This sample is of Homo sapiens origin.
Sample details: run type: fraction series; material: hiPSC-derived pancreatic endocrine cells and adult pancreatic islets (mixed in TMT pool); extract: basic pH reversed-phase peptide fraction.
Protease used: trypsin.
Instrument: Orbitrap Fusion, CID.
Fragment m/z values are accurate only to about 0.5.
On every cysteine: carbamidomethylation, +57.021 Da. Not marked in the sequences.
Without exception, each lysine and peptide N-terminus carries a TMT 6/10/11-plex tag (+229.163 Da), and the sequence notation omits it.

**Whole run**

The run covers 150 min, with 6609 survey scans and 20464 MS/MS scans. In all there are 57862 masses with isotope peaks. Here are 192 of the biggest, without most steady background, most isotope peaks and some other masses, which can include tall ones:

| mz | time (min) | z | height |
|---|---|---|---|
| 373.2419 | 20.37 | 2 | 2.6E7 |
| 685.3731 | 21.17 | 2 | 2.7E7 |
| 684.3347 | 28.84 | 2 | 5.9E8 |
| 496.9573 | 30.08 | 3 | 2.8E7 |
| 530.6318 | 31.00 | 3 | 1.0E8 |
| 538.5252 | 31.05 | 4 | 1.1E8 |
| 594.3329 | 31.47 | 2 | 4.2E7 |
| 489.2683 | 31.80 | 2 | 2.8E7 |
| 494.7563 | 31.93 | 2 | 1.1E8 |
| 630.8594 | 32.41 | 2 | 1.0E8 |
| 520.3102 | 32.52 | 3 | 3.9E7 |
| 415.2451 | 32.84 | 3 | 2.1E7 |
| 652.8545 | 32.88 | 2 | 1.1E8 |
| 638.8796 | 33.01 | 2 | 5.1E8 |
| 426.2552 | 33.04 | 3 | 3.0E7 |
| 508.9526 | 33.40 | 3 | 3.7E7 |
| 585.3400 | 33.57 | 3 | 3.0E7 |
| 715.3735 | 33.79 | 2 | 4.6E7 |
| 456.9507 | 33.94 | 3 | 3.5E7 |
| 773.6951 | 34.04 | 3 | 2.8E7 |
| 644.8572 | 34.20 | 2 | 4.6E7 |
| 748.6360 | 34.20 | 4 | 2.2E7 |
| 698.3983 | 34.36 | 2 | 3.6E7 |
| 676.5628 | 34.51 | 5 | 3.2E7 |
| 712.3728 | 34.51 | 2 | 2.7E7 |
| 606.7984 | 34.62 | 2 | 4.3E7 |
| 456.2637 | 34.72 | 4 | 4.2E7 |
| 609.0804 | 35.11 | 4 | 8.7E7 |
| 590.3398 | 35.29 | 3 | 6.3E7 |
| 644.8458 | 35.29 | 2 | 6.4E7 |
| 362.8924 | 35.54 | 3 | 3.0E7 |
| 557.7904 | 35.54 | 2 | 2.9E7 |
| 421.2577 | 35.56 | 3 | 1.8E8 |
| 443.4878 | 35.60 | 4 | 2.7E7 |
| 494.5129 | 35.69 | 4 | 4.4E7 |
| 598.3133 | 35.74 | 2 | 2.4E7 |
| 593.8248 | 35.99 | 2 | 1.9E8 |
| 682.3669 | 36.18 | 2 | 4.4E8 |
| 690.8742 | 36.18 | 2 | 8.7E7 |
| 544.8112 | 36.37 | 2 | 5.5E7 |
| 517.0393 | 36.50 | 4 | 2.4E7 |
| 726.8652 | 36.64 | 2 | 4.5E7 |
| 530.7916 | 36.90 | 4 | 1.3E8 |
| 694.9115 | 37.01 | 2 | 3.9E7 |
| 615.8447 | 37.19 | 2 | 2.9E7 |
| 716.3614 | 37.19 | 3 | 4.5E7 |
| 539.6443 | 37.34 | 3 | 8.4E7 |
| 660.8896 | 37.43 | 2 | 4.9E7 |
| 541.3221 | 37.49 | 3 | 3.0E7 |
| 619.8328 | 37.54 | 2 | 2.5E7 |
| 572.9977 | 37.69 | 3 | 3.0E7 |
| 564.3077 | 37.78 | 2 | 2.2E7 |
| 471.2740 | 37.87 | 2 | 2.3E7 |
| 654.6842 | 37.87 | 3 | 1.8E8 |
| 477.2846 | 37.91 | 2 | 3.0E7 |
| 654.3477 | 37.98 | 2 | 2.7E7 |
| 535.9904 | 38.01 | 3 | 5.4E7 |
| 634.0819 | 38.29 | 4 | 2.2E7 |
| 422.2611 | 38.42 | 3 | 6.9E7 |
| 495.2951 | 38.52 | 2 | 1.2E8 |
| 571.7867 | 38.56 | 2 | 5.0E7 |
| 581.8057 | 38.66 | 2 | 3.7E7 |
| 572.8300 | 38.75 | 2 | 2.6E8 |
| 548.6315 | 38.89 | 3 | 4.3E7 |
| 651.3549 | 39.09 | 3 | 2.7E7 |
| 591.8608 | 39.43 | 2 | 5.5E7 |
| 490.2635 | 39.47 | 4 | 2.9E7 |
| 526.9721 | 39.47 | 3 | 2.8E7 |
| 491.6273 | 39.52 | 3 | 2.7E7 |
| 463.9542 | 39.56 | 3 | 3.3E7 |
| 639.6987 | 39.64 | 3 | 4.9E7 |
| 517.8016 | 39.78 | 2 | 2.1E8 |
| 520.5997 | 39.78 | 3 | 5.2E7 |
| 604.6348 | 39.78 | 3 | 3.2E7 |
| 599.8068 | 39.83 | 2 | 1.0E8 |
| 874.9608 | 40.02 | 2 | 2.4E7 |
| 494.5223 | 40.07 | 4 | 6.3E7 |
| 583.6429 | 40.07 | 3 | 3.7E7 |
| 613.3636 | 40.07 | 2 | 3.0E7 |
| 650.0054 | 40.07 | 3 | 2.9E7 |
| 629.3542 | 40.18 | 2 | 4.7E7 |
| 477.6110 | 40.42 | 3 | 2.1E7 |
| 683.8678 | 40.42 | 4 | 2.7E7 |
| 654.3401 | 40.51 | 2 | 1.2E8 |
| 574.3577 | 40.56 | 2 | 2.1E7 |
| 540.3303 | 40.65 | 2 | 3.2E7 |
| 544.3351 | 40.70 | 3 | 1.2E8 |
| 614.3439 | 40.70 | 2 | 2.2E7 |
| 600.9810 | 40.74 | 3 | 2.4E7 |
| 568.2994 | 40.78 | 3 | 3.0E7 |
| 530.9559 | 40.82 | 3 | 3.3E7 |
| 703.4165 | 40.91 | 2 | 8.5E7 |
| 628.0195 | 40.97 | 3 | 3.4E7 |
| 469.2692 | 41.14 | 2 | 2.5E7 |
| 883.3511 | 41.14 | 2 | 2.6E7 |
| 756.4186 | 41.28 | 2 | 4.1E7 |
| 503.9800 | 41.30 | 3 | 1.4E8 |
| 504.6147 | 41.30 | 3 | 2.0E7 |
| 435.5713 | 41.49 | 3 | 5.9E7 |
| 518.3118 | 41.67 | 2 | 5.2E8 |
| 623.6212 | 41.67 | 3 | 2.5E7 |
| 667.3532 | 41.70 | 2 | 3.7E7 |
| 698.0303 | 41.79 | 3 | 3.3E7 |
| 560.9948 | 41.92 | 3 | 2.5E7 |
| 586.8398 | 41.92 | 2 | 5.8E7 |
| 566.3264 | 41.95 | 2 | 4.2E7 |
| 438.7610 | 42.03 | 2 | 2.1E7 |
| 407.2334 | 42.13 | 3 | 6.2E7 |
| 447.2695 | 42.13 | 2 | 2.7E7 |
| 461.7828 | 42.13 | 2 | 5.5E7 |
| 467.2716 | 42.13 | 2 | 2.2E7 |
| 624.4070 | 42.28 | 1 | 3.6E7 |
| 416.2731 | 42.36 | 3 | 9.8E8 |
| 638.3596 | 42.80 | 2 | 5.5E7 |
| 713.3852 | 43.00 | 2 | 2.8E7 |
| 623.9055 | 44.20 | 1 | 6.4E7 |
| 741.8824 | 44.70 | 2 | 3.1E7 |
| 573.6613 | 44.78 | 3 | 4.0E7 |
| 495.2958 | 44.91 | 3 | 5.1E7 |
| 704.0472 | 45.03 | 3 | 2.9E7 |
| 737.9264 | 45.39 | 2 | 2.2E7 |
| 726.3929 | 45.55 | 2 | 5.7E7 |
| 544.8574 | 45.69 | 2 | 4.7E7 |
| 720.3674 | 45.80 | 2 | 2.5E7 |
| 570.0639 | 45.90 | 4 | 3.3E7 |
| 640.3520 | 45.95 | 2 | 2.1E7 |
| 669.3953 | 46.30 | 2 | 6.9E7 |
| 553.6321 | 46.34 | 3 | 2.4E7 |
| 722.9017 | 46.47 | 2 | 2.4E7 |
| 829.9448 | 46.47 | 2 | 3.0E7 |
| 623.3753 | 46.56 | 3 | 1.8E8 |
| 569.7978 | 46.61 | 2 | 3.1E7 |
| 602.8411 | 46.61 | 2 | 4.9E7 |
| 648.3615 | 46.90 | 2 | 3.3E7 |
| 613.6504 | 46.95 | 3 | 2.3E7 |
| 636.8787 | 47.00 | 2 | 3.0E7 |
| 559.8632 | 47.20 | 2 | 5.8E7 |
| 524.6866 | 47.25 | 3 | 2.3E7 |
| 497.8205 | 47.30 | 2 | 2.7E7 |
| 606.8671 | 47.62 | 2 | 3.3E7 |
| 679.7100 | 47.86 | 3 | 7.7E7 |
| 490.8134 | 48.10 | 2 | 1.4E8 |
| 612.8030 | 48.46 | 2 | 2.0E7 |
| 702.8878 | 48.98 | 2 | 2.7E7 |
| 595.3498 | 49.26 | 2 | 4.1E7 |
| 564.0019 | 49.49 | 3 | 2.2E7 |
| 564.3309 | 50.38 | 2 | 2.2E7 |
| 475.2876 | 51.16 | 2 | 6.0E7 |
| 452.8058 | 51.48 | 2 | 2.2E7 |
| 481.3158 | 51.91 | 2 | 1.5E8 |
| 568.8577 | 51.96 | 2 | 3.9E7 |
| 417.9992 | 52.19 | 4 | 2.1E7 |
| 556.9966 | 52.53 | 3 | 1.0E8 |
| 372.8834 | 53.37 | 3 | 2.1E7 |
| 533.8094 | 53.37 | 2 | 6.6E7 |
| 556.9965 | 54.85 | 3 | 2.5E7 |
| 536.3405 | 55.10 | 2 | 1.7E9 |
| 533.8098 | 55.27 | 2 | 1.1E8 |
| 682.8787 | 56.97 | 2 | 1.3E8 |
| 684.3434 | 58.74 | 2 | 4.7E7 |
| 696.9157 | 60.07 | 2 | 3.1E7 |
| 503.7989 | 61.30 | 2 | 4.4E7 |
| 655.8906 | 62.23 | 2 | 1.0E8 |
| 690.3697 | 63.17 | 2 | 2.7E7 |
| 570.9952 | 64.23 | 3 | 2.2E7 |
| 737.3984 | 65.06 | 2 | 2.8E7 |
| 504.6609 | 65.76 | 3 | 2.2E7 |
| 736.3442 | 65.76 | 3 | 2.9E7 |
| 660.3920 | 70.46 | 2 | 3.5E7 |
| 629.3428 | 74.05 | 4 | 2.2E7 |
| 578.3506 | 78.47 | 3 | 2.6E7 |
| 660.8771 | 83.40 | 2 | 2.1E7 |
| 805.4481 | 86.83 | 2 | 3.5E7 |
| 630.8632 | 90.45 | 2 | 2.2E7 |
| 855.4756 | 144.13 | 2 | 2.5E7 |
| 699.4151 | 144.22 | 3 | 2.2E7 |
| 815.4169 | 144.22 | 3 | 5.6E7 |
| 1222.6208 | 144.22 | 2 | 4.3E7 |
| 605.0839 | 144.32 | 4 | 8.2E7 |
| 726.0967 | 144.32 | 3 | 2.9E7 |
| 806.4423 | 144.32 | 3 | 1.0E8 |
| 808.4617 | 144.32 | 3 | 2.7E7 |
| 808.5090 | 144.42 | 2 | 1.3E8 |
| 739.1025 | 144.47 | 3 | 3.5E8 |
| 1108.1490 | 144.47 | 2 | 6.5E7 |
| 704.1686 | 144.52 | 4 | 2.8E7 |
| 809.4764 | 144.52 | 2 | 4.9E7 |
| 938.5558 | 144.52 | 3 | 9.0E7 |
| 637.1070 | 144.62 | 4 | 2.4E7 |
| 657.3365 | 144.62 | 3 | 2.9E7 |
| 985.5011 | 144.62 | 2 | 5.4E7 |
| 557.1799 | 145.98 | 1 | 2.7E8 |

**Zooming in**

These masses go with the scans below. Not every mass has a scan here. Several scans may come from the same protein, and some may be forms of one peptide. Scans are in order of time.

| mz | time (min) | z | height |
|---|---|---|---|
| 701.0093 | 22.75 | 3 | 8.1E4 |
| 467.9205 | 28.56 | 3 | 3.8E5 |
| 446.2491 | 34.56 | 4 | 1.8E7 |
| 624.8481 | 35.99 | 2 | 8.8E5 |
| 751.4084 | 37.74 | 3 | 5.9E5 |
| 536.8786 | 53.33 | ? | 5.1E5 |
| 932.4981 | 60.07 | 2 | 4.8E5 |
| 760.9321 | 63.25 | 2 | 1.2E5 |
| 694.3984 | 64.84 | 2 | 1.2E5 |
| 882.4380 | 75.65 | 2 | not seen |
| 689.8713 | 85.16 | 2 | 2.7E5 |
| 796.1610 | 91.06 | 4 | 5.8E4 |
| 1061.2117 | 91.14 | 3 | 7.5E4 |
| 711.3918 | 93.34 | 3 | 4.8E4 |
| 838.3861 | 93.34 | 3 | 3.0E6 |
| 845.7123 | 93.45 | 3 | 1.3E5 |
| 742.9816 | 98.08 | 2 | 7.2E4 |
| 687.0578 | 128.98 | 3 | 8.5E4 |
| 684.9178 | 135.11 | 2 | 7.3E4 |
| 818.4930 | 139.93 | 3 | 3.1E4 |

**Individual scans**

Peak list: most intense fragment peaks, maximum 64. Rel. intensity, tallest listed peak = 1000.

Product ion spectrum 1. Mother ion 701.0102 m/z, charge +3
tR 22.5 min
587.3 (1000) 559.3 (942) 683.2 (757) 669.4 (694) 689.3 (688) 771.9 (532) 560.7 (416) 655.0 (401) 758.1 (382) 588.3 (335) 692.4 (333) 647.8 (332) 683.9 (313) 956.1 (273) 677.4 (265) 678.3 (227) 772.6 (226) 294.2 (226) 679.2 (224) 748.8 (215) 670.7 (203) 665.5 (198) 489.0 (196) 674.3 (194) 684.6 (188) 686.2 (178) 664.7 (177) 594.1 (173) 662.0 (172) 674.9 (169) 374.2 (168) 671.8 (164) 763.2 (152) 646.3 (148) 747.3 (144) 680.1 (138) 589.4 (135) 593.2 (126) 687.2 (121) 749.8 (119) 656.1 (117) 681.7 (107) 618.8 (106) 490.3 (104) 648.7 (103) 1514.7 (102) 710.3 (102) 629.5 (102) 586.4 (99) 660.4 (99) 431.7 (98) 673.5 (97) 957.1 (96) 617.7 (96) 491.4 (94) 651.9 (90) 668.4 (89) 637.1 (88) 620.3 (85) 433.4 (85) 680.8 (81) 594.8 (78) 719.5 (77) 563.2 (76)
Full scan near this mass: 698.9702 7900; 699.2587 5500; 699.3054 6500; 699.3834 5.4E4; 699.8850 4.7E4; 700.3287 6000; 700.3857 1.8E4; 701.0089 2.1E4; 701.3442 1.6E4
Peptide call: SNQPPGGGGGSGGDCPGGK, probability 0.99
Peaks accounted for: 294.2 is y4²⁺, 374.2 is y5²⁺, 431.7 is y6²⁺, 433.4 is y2, 489.0 is y8²⁺, 490.3 is y3, 559.3 is b3, 560.7 is y10²⁺, 563.2 is b11²⁺, 587.3 is y4, 588.3 is y4 M+1, 617.7 is y12²⁺, 620.3 is b13²⁺, 646.3 is y13²⁺, 674.9 is y14²⁺, 747.3 is y5, 748.8 is b15-H2O²⁺, 758.1 is b15²⁺, 771.9 is y16²⁺, 1514.7 is b15

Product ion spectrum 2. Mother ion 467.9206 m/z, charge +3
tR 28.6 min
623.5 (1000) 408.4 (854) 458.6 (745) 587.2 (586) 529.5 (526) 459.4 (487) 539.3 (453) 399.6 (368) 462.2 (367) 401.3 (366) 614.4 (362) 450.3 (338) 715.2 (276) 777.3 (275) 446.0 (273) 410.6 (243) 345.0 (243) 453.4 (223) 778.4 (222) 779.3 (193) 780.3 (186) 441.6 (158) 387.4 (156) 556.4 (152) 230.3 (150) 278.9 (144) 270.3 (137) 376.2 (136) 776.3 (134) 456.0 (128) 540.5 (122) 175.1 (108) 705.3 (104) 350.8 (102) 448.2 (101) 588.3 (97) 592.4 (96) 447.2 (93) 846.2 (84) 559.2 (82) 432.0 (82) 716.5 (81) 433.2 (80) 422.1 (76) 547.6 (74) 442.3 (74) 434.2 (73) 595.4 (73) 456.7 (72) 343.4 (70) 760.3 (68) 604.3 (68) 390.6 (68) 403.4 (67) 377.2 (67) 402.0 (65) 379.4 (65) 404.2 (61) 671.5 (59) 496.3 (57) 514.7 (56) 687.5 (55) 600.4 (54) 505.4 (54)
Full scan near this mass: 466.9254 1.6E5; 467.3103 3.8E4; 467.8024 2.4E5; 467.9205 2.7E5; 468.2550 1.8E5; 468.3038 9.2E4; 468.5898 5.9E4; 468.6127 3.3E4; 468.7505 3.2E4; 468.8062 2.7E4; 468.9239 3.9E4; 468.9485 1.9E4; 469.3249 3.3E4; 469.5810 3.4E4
Peptide call: DLEQMPQRR, probability 0.99
Peaks accounted for: 175.1 is y1, 278.9 is y4²⁺, 345.0 is b1, 408.4 is y6²⁺, 442.3 is y3-NH3, 462.2 is parent-H2O³⁺, 529.5 is y8²⁺, 556.4 is y4, 559.2 is a3, 587.2 is b3, 588.3 is b3 M+1, 614.4 is b8²⁺, 687.5 is y5, 715.2 is b4, 846.2 is b5

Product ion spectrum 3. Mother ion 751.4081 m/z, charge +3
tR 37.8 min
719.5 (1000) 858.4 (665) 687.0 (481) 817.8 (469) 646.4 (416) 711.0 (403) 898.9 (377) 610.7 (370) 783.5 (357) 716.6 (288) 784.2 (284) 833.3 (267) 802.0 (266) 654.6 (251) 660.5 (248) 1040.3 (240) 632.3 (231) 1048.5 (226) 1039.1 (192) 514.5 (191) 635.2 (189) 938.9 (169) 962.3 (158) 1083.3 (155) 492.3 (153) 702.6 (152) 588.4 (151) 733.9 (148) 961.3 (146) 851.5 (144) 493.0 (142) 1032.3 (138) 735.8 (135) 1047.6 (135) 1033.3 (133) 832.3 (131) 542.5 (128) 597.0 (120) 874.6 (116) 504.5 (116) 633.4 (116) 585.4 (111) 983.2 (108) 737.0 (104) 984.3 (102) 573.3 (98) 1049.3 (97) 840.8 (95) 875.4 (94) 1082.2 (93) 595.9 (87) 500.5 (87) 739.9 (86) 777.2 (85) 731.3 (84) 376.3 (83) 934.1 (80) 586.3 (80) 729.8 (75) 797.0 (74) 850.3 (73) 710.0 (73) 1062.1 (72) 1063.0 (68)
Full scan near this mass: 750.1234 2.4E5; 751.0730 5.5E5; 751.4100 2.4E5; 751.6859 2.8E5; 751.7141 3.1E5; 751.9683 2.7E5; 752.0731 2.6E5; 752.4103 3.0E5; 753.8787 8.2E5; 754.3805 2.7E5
Peptide call: TVSHEAEVHAESLQQK selected as M+1, probability 0.95
Peaks accounted for: 376.3 is y1, 492.3 is b7²⁺, 504.5 is y2, 585.4 is y8²⁺, 610.7 is b9²⁺, 632.3 is y3, 633.4 is y3 M+1, 635.2 is y9²⁺, 654.6 is b4, 783.5 is b5, 874.6 is b14²⁺, 961.3 is y15²⁺

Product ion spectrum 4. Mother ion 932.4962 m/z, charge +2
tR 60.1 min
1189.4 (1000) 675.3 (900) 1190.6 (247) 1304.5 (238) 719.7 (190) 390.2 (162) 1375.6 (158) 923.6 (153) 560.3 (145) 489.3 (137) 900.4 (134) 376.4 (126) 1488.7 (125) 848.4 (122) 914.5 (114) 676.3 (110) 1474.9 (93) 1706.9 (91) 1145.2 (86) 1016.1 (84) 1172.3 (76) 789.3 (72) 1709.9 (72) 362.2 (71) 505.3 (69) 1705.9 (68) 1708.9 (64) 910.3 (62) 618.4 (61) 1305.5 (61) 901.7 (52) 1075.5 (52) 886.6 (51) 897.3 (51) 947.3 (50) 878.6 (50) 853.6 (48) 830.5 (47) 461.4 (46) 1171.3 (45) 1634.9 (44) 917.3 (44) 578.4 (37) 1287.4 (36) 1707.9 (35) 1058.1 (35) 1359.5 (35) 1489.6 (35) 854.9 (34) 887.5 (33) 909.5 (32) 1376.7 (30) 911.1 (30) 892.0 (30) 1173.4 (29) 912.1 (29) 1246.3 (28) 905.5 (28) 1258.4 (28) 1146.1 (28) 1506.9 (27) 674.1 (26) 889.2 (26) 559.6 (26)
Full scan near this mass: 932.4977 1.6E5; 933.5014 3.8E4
Peptide call: CVAN(+0.98)NQVETLEK, probability 0.55 or CVANN(+0.98)QVETLEK, probability 0.45
Peaks accounted for, taking the likeliest candidate: 362.2 is a1, 376.4 is y1, 390.2 is b1, 461.4 is a2, 489.3 is b2, 505.3 is y2, 560.3 is b3, 618.4 is y3, 675.3 is b4, 676.3 is b4 M+1, 719.7 is y4, 789.3 is b5, 830.5 is y5-H2O, 848.4 is y5, 900.4 is b6-NH3, 917.3 is b6, 923.6 is parent-H2O²⁺, 1075.5 is y7, 1189.4 is y8, 1190.6 is y8 M+1, 1304.5 is y9, 1305.5 is y9 M+1, 1359.5 is b10, 1375.6 is y10, 1376.7 is y10 M+1, 1474.9 is y11, 1488.7 is b11, 1489.6 is b11 M+1

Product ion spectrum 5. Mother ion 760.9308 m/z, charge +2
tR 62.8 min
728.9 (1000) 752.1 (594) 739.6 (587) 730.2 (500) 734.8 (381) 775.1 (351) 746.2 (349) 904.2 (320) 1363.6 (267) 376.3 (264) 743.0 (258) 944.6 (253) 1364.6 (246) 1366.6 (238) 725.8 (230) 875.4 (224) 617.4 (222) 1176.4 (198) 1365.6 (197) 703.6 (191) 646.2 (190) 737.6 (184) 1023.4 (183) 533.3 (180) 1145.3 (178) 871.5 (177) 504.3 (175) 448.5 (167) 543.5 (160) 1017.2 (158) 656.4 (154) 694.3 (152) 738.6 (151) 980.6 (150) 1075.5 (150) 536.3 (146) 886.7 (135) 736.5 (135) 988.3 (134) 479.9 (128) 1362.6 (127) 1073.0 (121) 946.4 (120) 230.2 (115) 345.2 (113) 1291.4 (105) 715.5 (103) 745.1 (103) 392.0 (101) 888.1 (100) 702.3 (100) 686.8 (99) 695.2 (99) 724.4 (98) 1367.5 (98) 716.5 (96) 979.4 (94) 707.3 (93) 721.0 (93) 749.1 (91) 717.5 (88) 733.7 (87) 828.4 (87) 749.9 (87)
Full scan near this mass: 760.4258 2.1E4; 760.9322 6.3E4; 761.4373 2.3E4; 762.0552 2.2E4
Peptide call: DTSLEELQK, probability 0.99
Peaks accounted for: 345.2 is b1, 376.3 is y1, 504.3 is y2, 533.3 is b3, 617.4 is y3, 646.2 is b4, 746.2 is y4, 752.1 is parent-H2O²⁺, 775.1 is b5, 875.4 is y5, 904.2 is b6, 988.3 is y6, 1017.2 is b7, 1075.5 is y7, 1145.3 is b8, 1176.4 is y8

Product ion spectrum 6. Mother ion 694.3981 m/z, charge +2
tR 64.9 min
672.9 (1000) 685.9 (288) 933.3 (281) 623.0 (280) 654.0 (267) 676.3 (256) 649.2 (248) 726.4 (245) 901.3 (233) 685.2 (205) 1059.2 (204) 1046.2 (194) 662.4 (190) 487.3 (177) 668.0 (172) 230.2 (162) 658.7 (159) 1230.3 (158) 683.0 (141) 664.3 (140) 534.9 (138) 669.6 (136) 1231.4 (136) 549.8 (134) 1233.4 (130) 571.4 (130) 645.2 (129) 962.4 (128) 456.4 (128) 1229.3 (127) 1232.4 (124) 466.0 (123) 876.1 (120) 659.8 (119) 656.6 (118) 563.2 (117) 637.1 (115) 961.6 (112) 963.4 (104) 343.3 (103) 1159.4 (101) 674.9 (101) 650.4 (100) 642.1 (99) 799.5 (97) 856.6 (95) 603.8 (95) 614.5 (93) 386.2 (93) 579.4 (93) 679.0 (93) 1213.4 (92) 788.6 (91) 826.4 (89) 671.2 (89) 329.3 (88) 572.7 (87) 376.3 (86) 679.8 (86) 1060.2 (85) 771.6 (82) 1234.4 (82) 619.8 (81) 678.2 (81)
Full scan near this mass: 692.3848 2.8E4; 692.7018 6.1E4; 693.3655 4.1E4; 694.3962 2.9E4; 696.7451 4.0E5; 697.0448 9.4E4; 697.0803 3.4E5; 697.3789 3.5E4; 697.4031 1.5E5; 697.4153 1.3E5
Peptide call: VGTPSQGPFLR, probability 0.90
Peaks accounted for: 386.2 is b2, 487.3 is b3, 671.2 is b5, 685.2 is parent-H2O²⁺, 799.5 is b6, 901.3 is y8, 1059.2 is y10, 1060.2 is y10 M+1, 1213.4 is b10

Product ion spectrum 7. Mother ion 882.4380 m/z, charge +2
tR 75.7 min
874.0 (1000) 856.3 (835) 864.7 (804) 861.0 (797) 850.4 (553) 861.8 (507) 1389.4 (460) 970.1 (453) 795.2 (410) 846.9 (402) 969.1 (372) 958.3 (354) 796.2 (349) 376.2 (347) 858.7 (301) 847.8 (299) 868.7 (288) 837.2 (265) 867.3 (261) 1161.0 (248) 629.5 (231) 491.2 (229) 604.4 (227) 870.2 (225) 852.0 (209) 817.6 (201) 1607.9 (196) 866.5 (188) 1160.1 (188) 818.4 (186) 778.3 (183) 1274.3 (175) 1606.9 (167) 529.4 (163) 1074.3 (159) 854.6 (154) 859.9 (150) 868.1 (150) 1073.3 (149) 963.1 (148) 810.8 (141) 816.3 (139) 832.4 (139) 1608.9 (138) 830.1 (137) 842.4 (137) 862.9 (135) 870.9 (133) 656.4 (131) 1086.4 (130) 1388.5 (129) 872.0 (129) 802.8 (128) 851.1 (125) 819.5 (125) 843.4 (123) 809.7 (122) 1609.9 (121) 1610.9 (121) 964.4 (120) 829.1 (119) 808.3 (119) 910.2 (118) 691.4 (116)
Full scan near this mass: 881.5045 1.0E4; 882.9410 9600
Peptide call: NFLSYDCGSDK, probability 0.99
Peaks accounted for: 376.2 is y1, 491.2 is y2 or b2, 604.4 is b3, 691.4 is b4, 778.3 is y5-NH3, 795.2 is y5, 1388.5 is b10

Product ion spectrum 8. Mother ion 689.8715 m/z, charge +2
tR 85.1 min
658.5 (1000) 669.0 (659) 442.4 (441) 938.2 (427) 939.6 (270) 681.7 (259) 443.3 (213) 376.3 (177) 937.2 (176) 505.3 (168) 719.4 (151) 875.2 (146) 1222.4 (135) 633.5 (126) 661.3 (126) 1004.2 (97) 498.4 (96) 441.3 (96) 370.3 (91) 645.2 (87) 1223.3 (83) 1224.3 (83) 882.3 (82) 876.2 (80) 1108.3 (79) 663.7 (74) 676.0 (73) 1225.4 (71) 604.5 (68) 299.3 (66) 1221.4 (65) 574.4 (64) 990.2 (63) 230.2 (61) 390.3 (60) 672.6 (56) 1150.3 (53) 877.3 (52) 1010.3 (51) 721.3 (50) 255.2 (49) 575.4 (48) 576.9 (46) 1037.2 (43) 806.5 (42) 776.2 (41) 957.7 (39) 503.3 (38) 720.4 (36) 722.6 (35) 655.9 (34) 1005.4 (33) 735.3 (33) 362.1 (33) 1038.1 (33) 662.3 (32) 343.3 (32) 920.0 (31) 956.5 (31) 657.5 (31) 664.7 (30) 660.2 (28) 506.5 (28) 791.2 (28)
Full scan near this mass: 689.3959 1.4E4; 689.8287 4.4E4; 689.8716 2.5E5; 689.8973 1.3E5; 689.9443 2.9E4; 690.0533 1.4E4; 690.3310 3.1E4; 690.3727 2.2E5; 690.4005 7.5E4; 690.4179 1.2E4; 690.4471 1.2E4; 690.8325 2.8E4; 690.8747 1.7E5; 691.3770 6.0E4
Peptide call: CLAFTDVAPR, probability 0.98
Peaks accounted for: 255.2 is y2-NH3, 343.3 is y3, 362.1 is a1, 390.3 is b1, 442.4 is y4, 503.3 is b2, 574.4 is b3, 658.5 is y6, 681.7 is parent-NH3²⁺, 721.3 is b4

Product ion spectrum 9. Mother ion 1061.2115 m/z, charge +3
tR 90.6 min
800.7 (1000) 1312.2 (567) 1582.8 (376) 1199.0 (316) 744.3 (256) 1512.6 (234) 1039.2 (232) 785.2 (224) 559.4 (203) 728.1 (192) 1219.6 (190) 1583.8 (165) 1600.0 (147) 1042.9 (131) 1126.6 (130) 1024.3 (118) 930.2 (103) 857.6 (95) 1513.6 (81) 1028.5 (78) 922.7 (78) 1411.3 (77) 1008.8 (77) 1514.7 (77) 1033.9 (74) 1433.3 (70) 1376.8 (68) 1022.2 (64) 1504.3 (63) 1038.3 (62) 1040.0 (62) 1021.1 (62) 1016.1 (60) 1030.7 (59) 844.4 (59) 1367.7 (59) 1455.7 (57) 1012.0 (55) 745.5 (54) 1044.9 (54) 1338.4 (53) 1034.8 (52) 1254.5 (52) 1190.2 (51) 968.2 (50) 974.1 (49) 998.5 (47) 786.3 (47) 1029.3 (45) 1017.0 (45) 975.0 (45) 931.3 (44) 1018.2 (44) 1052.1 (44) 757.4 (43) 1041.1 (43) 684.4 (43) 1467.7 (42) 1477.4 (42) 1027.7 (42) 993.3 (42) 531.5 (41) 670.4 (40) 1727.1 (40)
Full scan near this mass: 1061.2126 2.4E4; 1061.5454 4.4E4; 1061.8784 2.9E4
Peptide call: SLEPEPQQSLEDGSPAKGEPSQAWR, probability 0.99
Peaks accounted for: 559.4 is b3, 744.3 is y6, 745.5 is y6 M+1, 785.2 is b5, 786.3 is b5 M+1, 800.7 is y13²⁺, 857.6 is y14²⁺, 922.7 is y15²⁺, 930.2 is y8, 931.3 is y8 M+1, 1126.6 is b17²⁺, 1199.0 is y20²⁺, 1219.6 is b19²⁺, 1376.8 is y23²⁺, 1411.3 is b23²⁺, 1433.3 is y24²⁺, 1455.7 is y11, 1467.7 is b11, 1504.3 is b24²⁺, 1582.8 is b12, 1583.8 is b12 M+1, 1600.0 is y13

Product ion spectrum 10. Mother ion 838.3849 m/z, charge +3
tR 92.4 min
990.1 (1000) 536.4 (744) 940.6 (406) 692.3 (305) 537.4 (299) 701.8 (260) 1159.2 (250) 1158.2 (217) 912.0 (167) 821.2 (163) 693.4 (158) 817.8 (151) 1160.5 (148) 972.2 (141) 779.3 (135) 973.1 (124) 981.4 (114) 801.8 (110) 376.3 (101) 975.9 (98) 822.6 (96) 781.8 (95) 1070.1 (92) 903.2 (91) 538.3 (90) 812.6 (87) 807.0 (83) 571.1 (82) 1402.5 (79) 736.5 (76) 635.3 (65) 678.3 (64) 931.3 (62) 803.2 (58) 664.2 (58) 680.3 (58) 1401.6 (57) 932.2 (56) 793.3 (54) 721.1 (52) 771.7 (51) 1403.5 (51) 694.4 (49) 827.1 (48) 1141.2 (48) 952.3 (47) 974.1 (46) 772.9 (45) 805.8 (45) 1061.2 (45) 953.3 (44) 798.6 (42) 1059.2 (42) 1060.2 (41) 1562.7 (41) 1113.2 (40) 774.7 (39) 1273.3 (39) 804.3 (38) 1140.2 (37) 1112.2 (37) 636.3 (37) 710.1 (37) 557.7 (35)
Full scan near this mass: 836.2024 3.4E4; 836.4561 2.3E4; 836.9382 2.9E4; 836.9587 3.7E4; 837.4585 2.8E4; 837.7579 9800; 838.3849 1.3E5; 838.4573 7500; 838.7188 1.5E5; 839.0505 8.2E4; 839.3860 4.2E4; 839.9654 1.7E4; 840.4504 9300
Peptide call: TYADYESVNECMEGVCK, probability 0.99
Peaks accounted for: 376.3 is y1, 536.4 is y2, 537.4 is y2 M+1, 571.1 is b8-H2O²⁺ or b8-NH3²⁺, 635.3 is y3, 678.3 is y9²⁺, 680.3 is b4, 692.3 is y4, 693.4 is y4 M+1, 701.8 is b10²⁺, 781.8 is b11²⁺, 821.2 is y5, 952.3 is y6, 972.2 is b6, 1059.2 is b7, 1158.2 is b8, 1401.6 is b10

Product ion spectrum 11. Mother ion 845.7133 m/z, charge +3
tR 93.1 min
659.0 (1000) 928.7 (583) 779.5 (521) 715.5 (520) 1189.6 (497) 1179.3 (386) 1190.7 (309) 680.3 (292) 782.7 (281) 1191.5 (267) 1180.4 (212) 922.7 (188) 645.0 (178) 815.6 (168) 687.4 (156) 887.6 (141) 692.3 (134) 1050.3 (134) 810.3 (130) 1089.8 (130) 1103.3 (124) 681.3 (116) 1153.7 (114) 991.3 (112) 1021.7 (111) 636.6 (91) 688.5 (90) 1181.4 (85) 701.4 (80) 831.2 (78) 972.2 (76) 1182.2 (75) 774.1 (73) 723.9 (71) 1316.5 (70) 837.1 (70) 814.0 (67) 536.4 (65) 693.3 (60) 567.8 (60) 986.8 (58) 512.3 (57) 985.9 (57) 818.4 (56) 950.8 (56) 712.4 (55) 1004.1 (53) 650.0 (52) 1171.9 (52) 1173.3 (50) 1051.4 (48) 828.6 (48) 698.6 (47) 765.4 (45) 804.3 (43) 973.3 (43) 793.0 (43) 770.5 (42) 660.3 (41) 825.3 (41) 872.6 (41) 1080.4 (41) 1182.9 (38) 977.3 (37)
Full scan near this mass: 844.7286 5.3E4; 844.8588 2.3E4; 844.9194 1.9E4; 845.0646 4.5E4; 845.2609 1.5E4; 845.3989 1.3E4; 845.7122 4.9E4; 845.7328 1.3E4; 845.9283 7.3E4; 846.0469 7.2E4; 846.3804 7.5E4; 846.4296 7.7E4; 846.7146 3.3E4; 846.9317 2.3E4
Relative to scan 10, this peptide measures about 21.99 Da heavier. Recurring here: scan 10's b4, b10²⁺, y2 and y4.
Peptide call: TYADYESVNECMEGVCK, carrying a sodium ion in place of a proton (+21.982 Da) at an undetermined site, probability 0.90
Peaks accounted for: 536.4 is y2, 680.3 is b4, 681.3 is b4 M+1, 692.3 is y4, 693.3 is y4 M+1, 701.4 is b10²⁺, 782.7 is y11²⁺, 922.7 is b13²⁺, 928.7 is y13²⁺, 985.9 is y14²⁺, 991.3 is b15-H2O²⁺, 1021.7 is y15²⁺, 1080.4 is b16²⁺, 1103.3 is y16²⁺

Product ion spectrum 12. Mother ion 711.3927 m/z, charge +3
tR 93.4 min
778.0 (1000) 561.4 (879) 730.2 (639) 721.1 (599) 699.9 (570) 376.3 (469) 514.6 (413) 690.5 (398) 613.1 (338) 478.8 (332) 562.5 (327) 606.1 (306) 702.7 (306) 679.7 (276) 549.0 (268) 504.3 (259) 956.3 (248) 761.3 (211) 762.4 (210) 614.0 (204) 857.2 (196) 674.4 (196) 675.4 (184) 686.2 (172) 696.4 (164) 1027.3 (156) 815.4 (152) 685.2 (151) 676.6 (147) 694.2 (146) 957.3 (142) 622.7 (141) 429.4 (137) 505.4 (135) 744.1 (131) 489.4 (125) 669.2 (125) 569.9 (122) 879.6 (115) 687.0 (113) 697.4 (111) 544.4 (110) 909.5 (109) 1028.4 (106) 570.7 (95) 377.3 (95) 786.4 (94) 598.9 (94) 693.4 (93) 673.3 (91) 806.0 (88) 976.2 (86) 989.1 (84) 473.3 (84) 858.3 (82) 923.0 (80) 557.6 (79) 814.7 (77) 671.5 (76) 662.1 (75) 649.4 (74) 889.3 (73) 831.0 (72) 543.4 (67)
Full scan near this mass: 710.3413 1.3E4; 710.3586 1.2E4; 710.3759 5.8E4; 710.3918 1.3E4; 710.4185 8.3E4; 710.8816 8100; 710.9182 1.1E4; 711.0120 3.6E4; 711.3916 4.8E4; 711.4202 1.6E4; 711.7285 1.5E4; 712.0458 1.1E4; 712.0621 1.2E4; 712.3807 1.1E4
Peptide call: GAAAEDIVASEQSLGQK, probability 0.99
Peaks accounted for: 376.3 is y1, 377.3 is y1 M+1, 478.8 is b8²⁺, 504.3 is y2, 514.6 is b9²⁺, 543.4 is y3-H2O, 561.4 is y3, 562.5 is y3 M+1, 674.4 is y4, 721.1 is b13-H2O²⁺, 730.2 is b13²⁺, 786.4 is b14²⁺

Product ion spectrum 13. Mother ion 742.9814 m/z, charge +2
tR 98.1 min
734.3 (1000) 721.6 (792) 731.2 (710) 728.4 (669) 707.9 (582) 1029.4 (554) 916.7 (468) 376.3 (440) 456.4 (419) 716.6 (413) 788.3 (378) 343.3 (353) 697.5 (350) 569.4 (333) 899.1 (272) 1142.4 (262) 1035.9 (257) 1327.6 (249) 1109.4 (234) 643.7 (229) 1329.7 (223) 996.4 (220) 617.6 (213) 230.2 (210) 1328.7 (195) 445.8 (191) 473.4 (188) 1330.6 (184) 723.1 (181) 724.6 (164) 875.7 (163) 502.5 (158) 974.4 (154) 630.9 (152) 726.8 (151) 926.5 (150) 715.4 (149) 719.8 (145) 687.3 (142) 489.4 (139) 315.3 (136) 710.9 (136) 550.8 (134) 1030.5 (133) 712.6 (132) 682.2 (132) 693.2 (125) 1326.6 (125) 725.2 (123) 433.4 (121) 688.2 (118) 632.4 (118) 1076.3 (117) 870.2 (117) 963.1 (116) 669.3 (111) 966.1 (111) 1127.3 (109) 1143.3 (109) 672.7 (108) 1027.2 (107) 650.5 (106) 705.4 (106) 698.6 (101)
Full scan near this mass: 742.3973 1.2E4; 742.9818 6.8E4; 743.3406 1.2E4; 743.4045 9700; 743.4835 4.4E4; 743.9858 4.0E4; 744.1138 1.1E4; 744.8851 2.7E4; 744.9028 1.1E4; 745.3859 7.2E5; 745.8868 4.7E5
Peptide call: LILQGNQIK, probability 0.99
Peaks accounted for: 315.3 is a1, 343.3 is b1, 376.3 is y1, 456.4 is b2, 489.4 is y2, 569.4 is b3, 617.6 is y3, 697.5 is b4, 698.6 is b4 M+1, 731.2 is y4, 734.3 is parent-H2O²⁺, 788.3 is y5, 916.7 is y6, 1029.4 is y7, 1030.5 is y7 M+1

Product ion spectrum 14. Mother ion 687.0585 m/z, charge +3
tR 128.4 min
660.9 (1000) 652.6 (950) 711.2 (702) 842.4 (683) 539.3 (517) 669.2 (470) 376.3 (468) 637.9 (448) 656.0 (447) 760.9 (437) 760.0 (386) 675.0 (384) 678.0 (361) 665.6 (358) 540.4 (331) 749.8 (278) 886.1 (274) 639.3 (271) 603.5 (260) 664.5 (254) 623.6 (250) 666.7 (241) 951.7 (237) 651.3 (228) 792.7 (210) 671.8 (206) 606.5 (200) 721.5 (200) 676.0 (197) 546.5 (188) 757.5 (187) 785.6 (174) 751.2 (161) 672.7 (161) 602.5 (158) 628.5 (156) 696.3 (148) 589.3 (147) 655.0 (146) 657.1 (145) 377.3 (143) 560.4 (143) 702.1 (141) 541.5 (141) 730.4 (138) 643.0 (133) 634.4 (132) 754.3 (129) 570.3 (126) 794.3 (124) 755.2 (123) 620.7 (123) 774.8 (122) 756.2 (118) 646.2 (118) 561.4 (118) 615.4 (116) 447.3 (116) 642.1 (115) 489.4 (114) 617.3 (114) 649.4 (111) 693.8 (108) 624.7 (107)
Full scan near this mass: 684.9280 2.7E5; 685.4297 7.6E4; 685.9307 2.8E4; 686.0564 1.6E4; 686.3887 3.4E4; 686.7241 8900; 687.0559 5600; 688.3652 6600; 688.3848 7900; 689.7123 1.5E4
Peptide call: unknown

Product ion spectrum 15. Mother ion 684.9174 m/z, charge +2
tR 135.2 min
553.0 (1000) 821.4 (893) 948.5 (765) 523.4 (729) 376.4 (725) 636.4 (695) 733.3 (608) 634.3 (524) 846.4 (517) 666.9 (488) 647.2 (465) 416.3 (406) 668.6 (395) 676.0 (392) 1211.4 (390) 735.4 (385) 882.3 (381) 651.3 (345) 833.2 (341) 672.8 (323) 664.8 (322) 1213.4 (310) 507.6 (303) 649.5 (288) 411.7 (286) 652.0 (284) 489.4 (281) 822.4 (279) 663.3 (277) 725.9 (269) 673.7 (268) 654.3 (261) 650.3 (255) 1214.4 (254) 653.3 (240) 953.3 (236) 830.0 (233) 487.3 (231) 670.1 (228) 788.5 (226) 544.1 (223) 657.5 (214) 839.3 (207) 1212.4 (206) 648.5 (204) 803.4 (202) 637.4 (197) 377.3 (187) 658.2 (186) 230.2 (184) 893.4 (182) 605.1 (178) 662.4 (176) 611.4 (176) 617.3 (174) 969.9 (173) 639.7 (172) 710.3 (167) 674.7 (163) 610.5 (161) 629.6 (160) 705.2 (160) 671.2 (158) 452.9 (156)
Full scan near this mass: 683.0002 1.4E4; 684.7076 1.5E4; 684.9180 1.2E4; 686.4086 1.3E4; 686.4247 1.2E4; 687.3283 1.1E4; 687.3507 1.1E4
Peptide call: GQ(+0.98)AFVIFK, probability 0.98
Peaks accounted for: 376.4 is y1, 377.3 is y1 M+1, 416.3 is b2, 487.3 is b3, 523.4 is y2, 617.3 is b4-NH3, 634.3 is b4, 636.4 is y3, 637.4 is y3 M+1, 676.0 is parent-H2O²⁺, 733.3 is b5, 735.4 is y4, 846.4 is b6, 882.3 is y5, 953.3 is y6

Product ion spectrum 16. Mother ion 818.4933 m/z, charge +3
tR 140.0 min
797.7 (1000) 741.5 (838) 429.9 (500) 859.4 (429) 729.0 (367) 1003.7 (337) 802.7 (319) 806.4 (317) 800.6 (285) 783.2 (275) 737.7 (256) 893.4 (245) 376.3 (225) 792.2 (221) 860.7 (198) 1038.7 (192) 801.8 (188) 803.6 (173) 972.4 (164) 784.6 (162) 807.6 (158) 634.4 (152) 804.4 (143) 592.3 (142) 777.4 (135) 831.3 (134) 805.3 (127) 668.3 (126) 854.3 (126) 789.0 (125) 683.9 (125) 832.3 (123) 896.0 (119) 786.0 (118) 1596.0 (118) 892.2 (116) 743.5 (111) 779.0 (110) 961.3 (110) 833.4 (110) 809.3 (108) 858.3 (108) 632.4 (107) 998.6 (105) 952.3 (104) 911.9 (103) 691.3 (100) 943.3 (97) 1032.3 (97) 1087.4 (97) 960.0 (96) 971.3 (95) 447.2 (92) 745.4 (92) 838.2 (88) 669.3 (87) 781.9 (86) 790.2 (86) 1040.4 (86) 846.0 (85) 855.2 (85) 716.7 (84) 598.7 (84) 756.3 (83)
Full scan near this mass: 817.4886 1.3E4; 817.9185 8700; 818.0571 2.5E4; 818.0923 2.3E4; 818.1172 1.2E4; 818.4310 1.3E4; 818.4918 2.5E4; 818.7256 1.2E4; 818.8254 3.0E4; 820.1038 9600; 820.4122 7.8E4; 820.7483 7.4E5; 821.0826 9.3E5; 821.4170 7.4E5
Peptide call: KGVN(+0.98)LPGAAVDLPAVSEK, probability 0.90
Peaks accounted for: 376.3 is y1, 429.9 is b4²⁺, 592.3 is y3, 598.7 is b8²⁺, 634.4 is b9²⁺, 683.9 is b10²⁺, 691.3 is y4, 741.5 is b11²⁺, 743.5 is b3, 745.4 is y5-NH3, 789.0 is b12-H2O²⁺, 797.7 is b12²⁺, 859.4 is y6, 972.4 is y7, 1087.4 is y8, 1596.0 is y14

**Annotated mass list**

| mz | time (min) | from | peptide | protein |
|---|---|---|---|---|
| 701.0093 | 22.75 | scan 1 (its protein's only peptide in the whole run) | SNQPPGGGGGSGGDCPGGK | TMEFF1 (rests on one peptide) |
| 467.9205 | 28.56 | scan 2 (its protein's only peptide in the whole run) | DLEQMPQRR | IWS1 (rests on one peptide) |
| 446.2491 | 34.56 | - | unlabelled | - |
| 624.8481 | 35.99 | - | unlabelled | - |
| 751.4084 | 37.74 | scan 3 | TVSHEAEVHAESLQQK selected as M+1 | GOLGB1 |
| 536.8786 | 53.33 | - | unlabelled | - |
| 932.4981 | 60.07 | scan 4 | CVAN(+0.98)NQVETLEK (site uncertain) | LRPPRC |
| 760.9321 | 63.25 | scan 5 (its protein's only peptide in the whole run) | DTSLEELQK | STMN3 (rests on one peptide) |
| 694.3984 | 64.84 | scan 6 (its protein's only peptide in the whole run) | VGTPSQGPFLR | WWC1 (rests on one peptide) |
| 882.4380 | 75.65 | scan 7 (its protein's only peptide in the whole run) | NFLSYDCGSDK | ULBP3 (rests on one peptide) |
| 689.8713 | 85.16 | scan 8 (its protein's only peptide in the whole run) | CLAFTDVAPR | AOC1 (rests on one peptide) |
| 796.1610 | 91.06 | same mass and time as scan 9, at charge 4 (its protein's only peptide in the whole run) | SLEPEPQQSLEDGSPAKGEPSQAWR | HID1 (rests on one peptide) |
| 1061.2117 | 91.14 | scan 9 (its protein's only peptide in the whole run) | SLEPEPQQSLEDGSPAKGEPSQAWR | HID1 (rests on one peptide) |
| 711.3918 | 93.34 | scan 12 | GAAAEDIVASEQSLGQK | MCM4 |
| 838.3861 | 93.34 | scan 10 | TYADYESVNECMEGVCK | ERH |
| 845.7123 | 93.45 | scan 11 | TYADYESVNECMEGVCK with a sodium ion in place of a proton (+21.982 Da) (unlocalised) | ERH |
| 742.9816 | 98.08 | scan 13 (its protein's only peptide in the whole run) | LILQGNQIK | LRIG2 (rests on one peptide) |
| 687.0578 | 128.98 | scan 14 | unlabelled | - |
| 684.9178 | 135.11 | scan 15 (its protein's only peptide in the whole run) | GQ(+0.98)AFVIFK | SNRPB2 (or a close relative) (rests on one peptide) |
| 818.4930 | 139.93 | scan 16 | KGVN(+0.98)LPGAAVDLPAVSEK | PKM |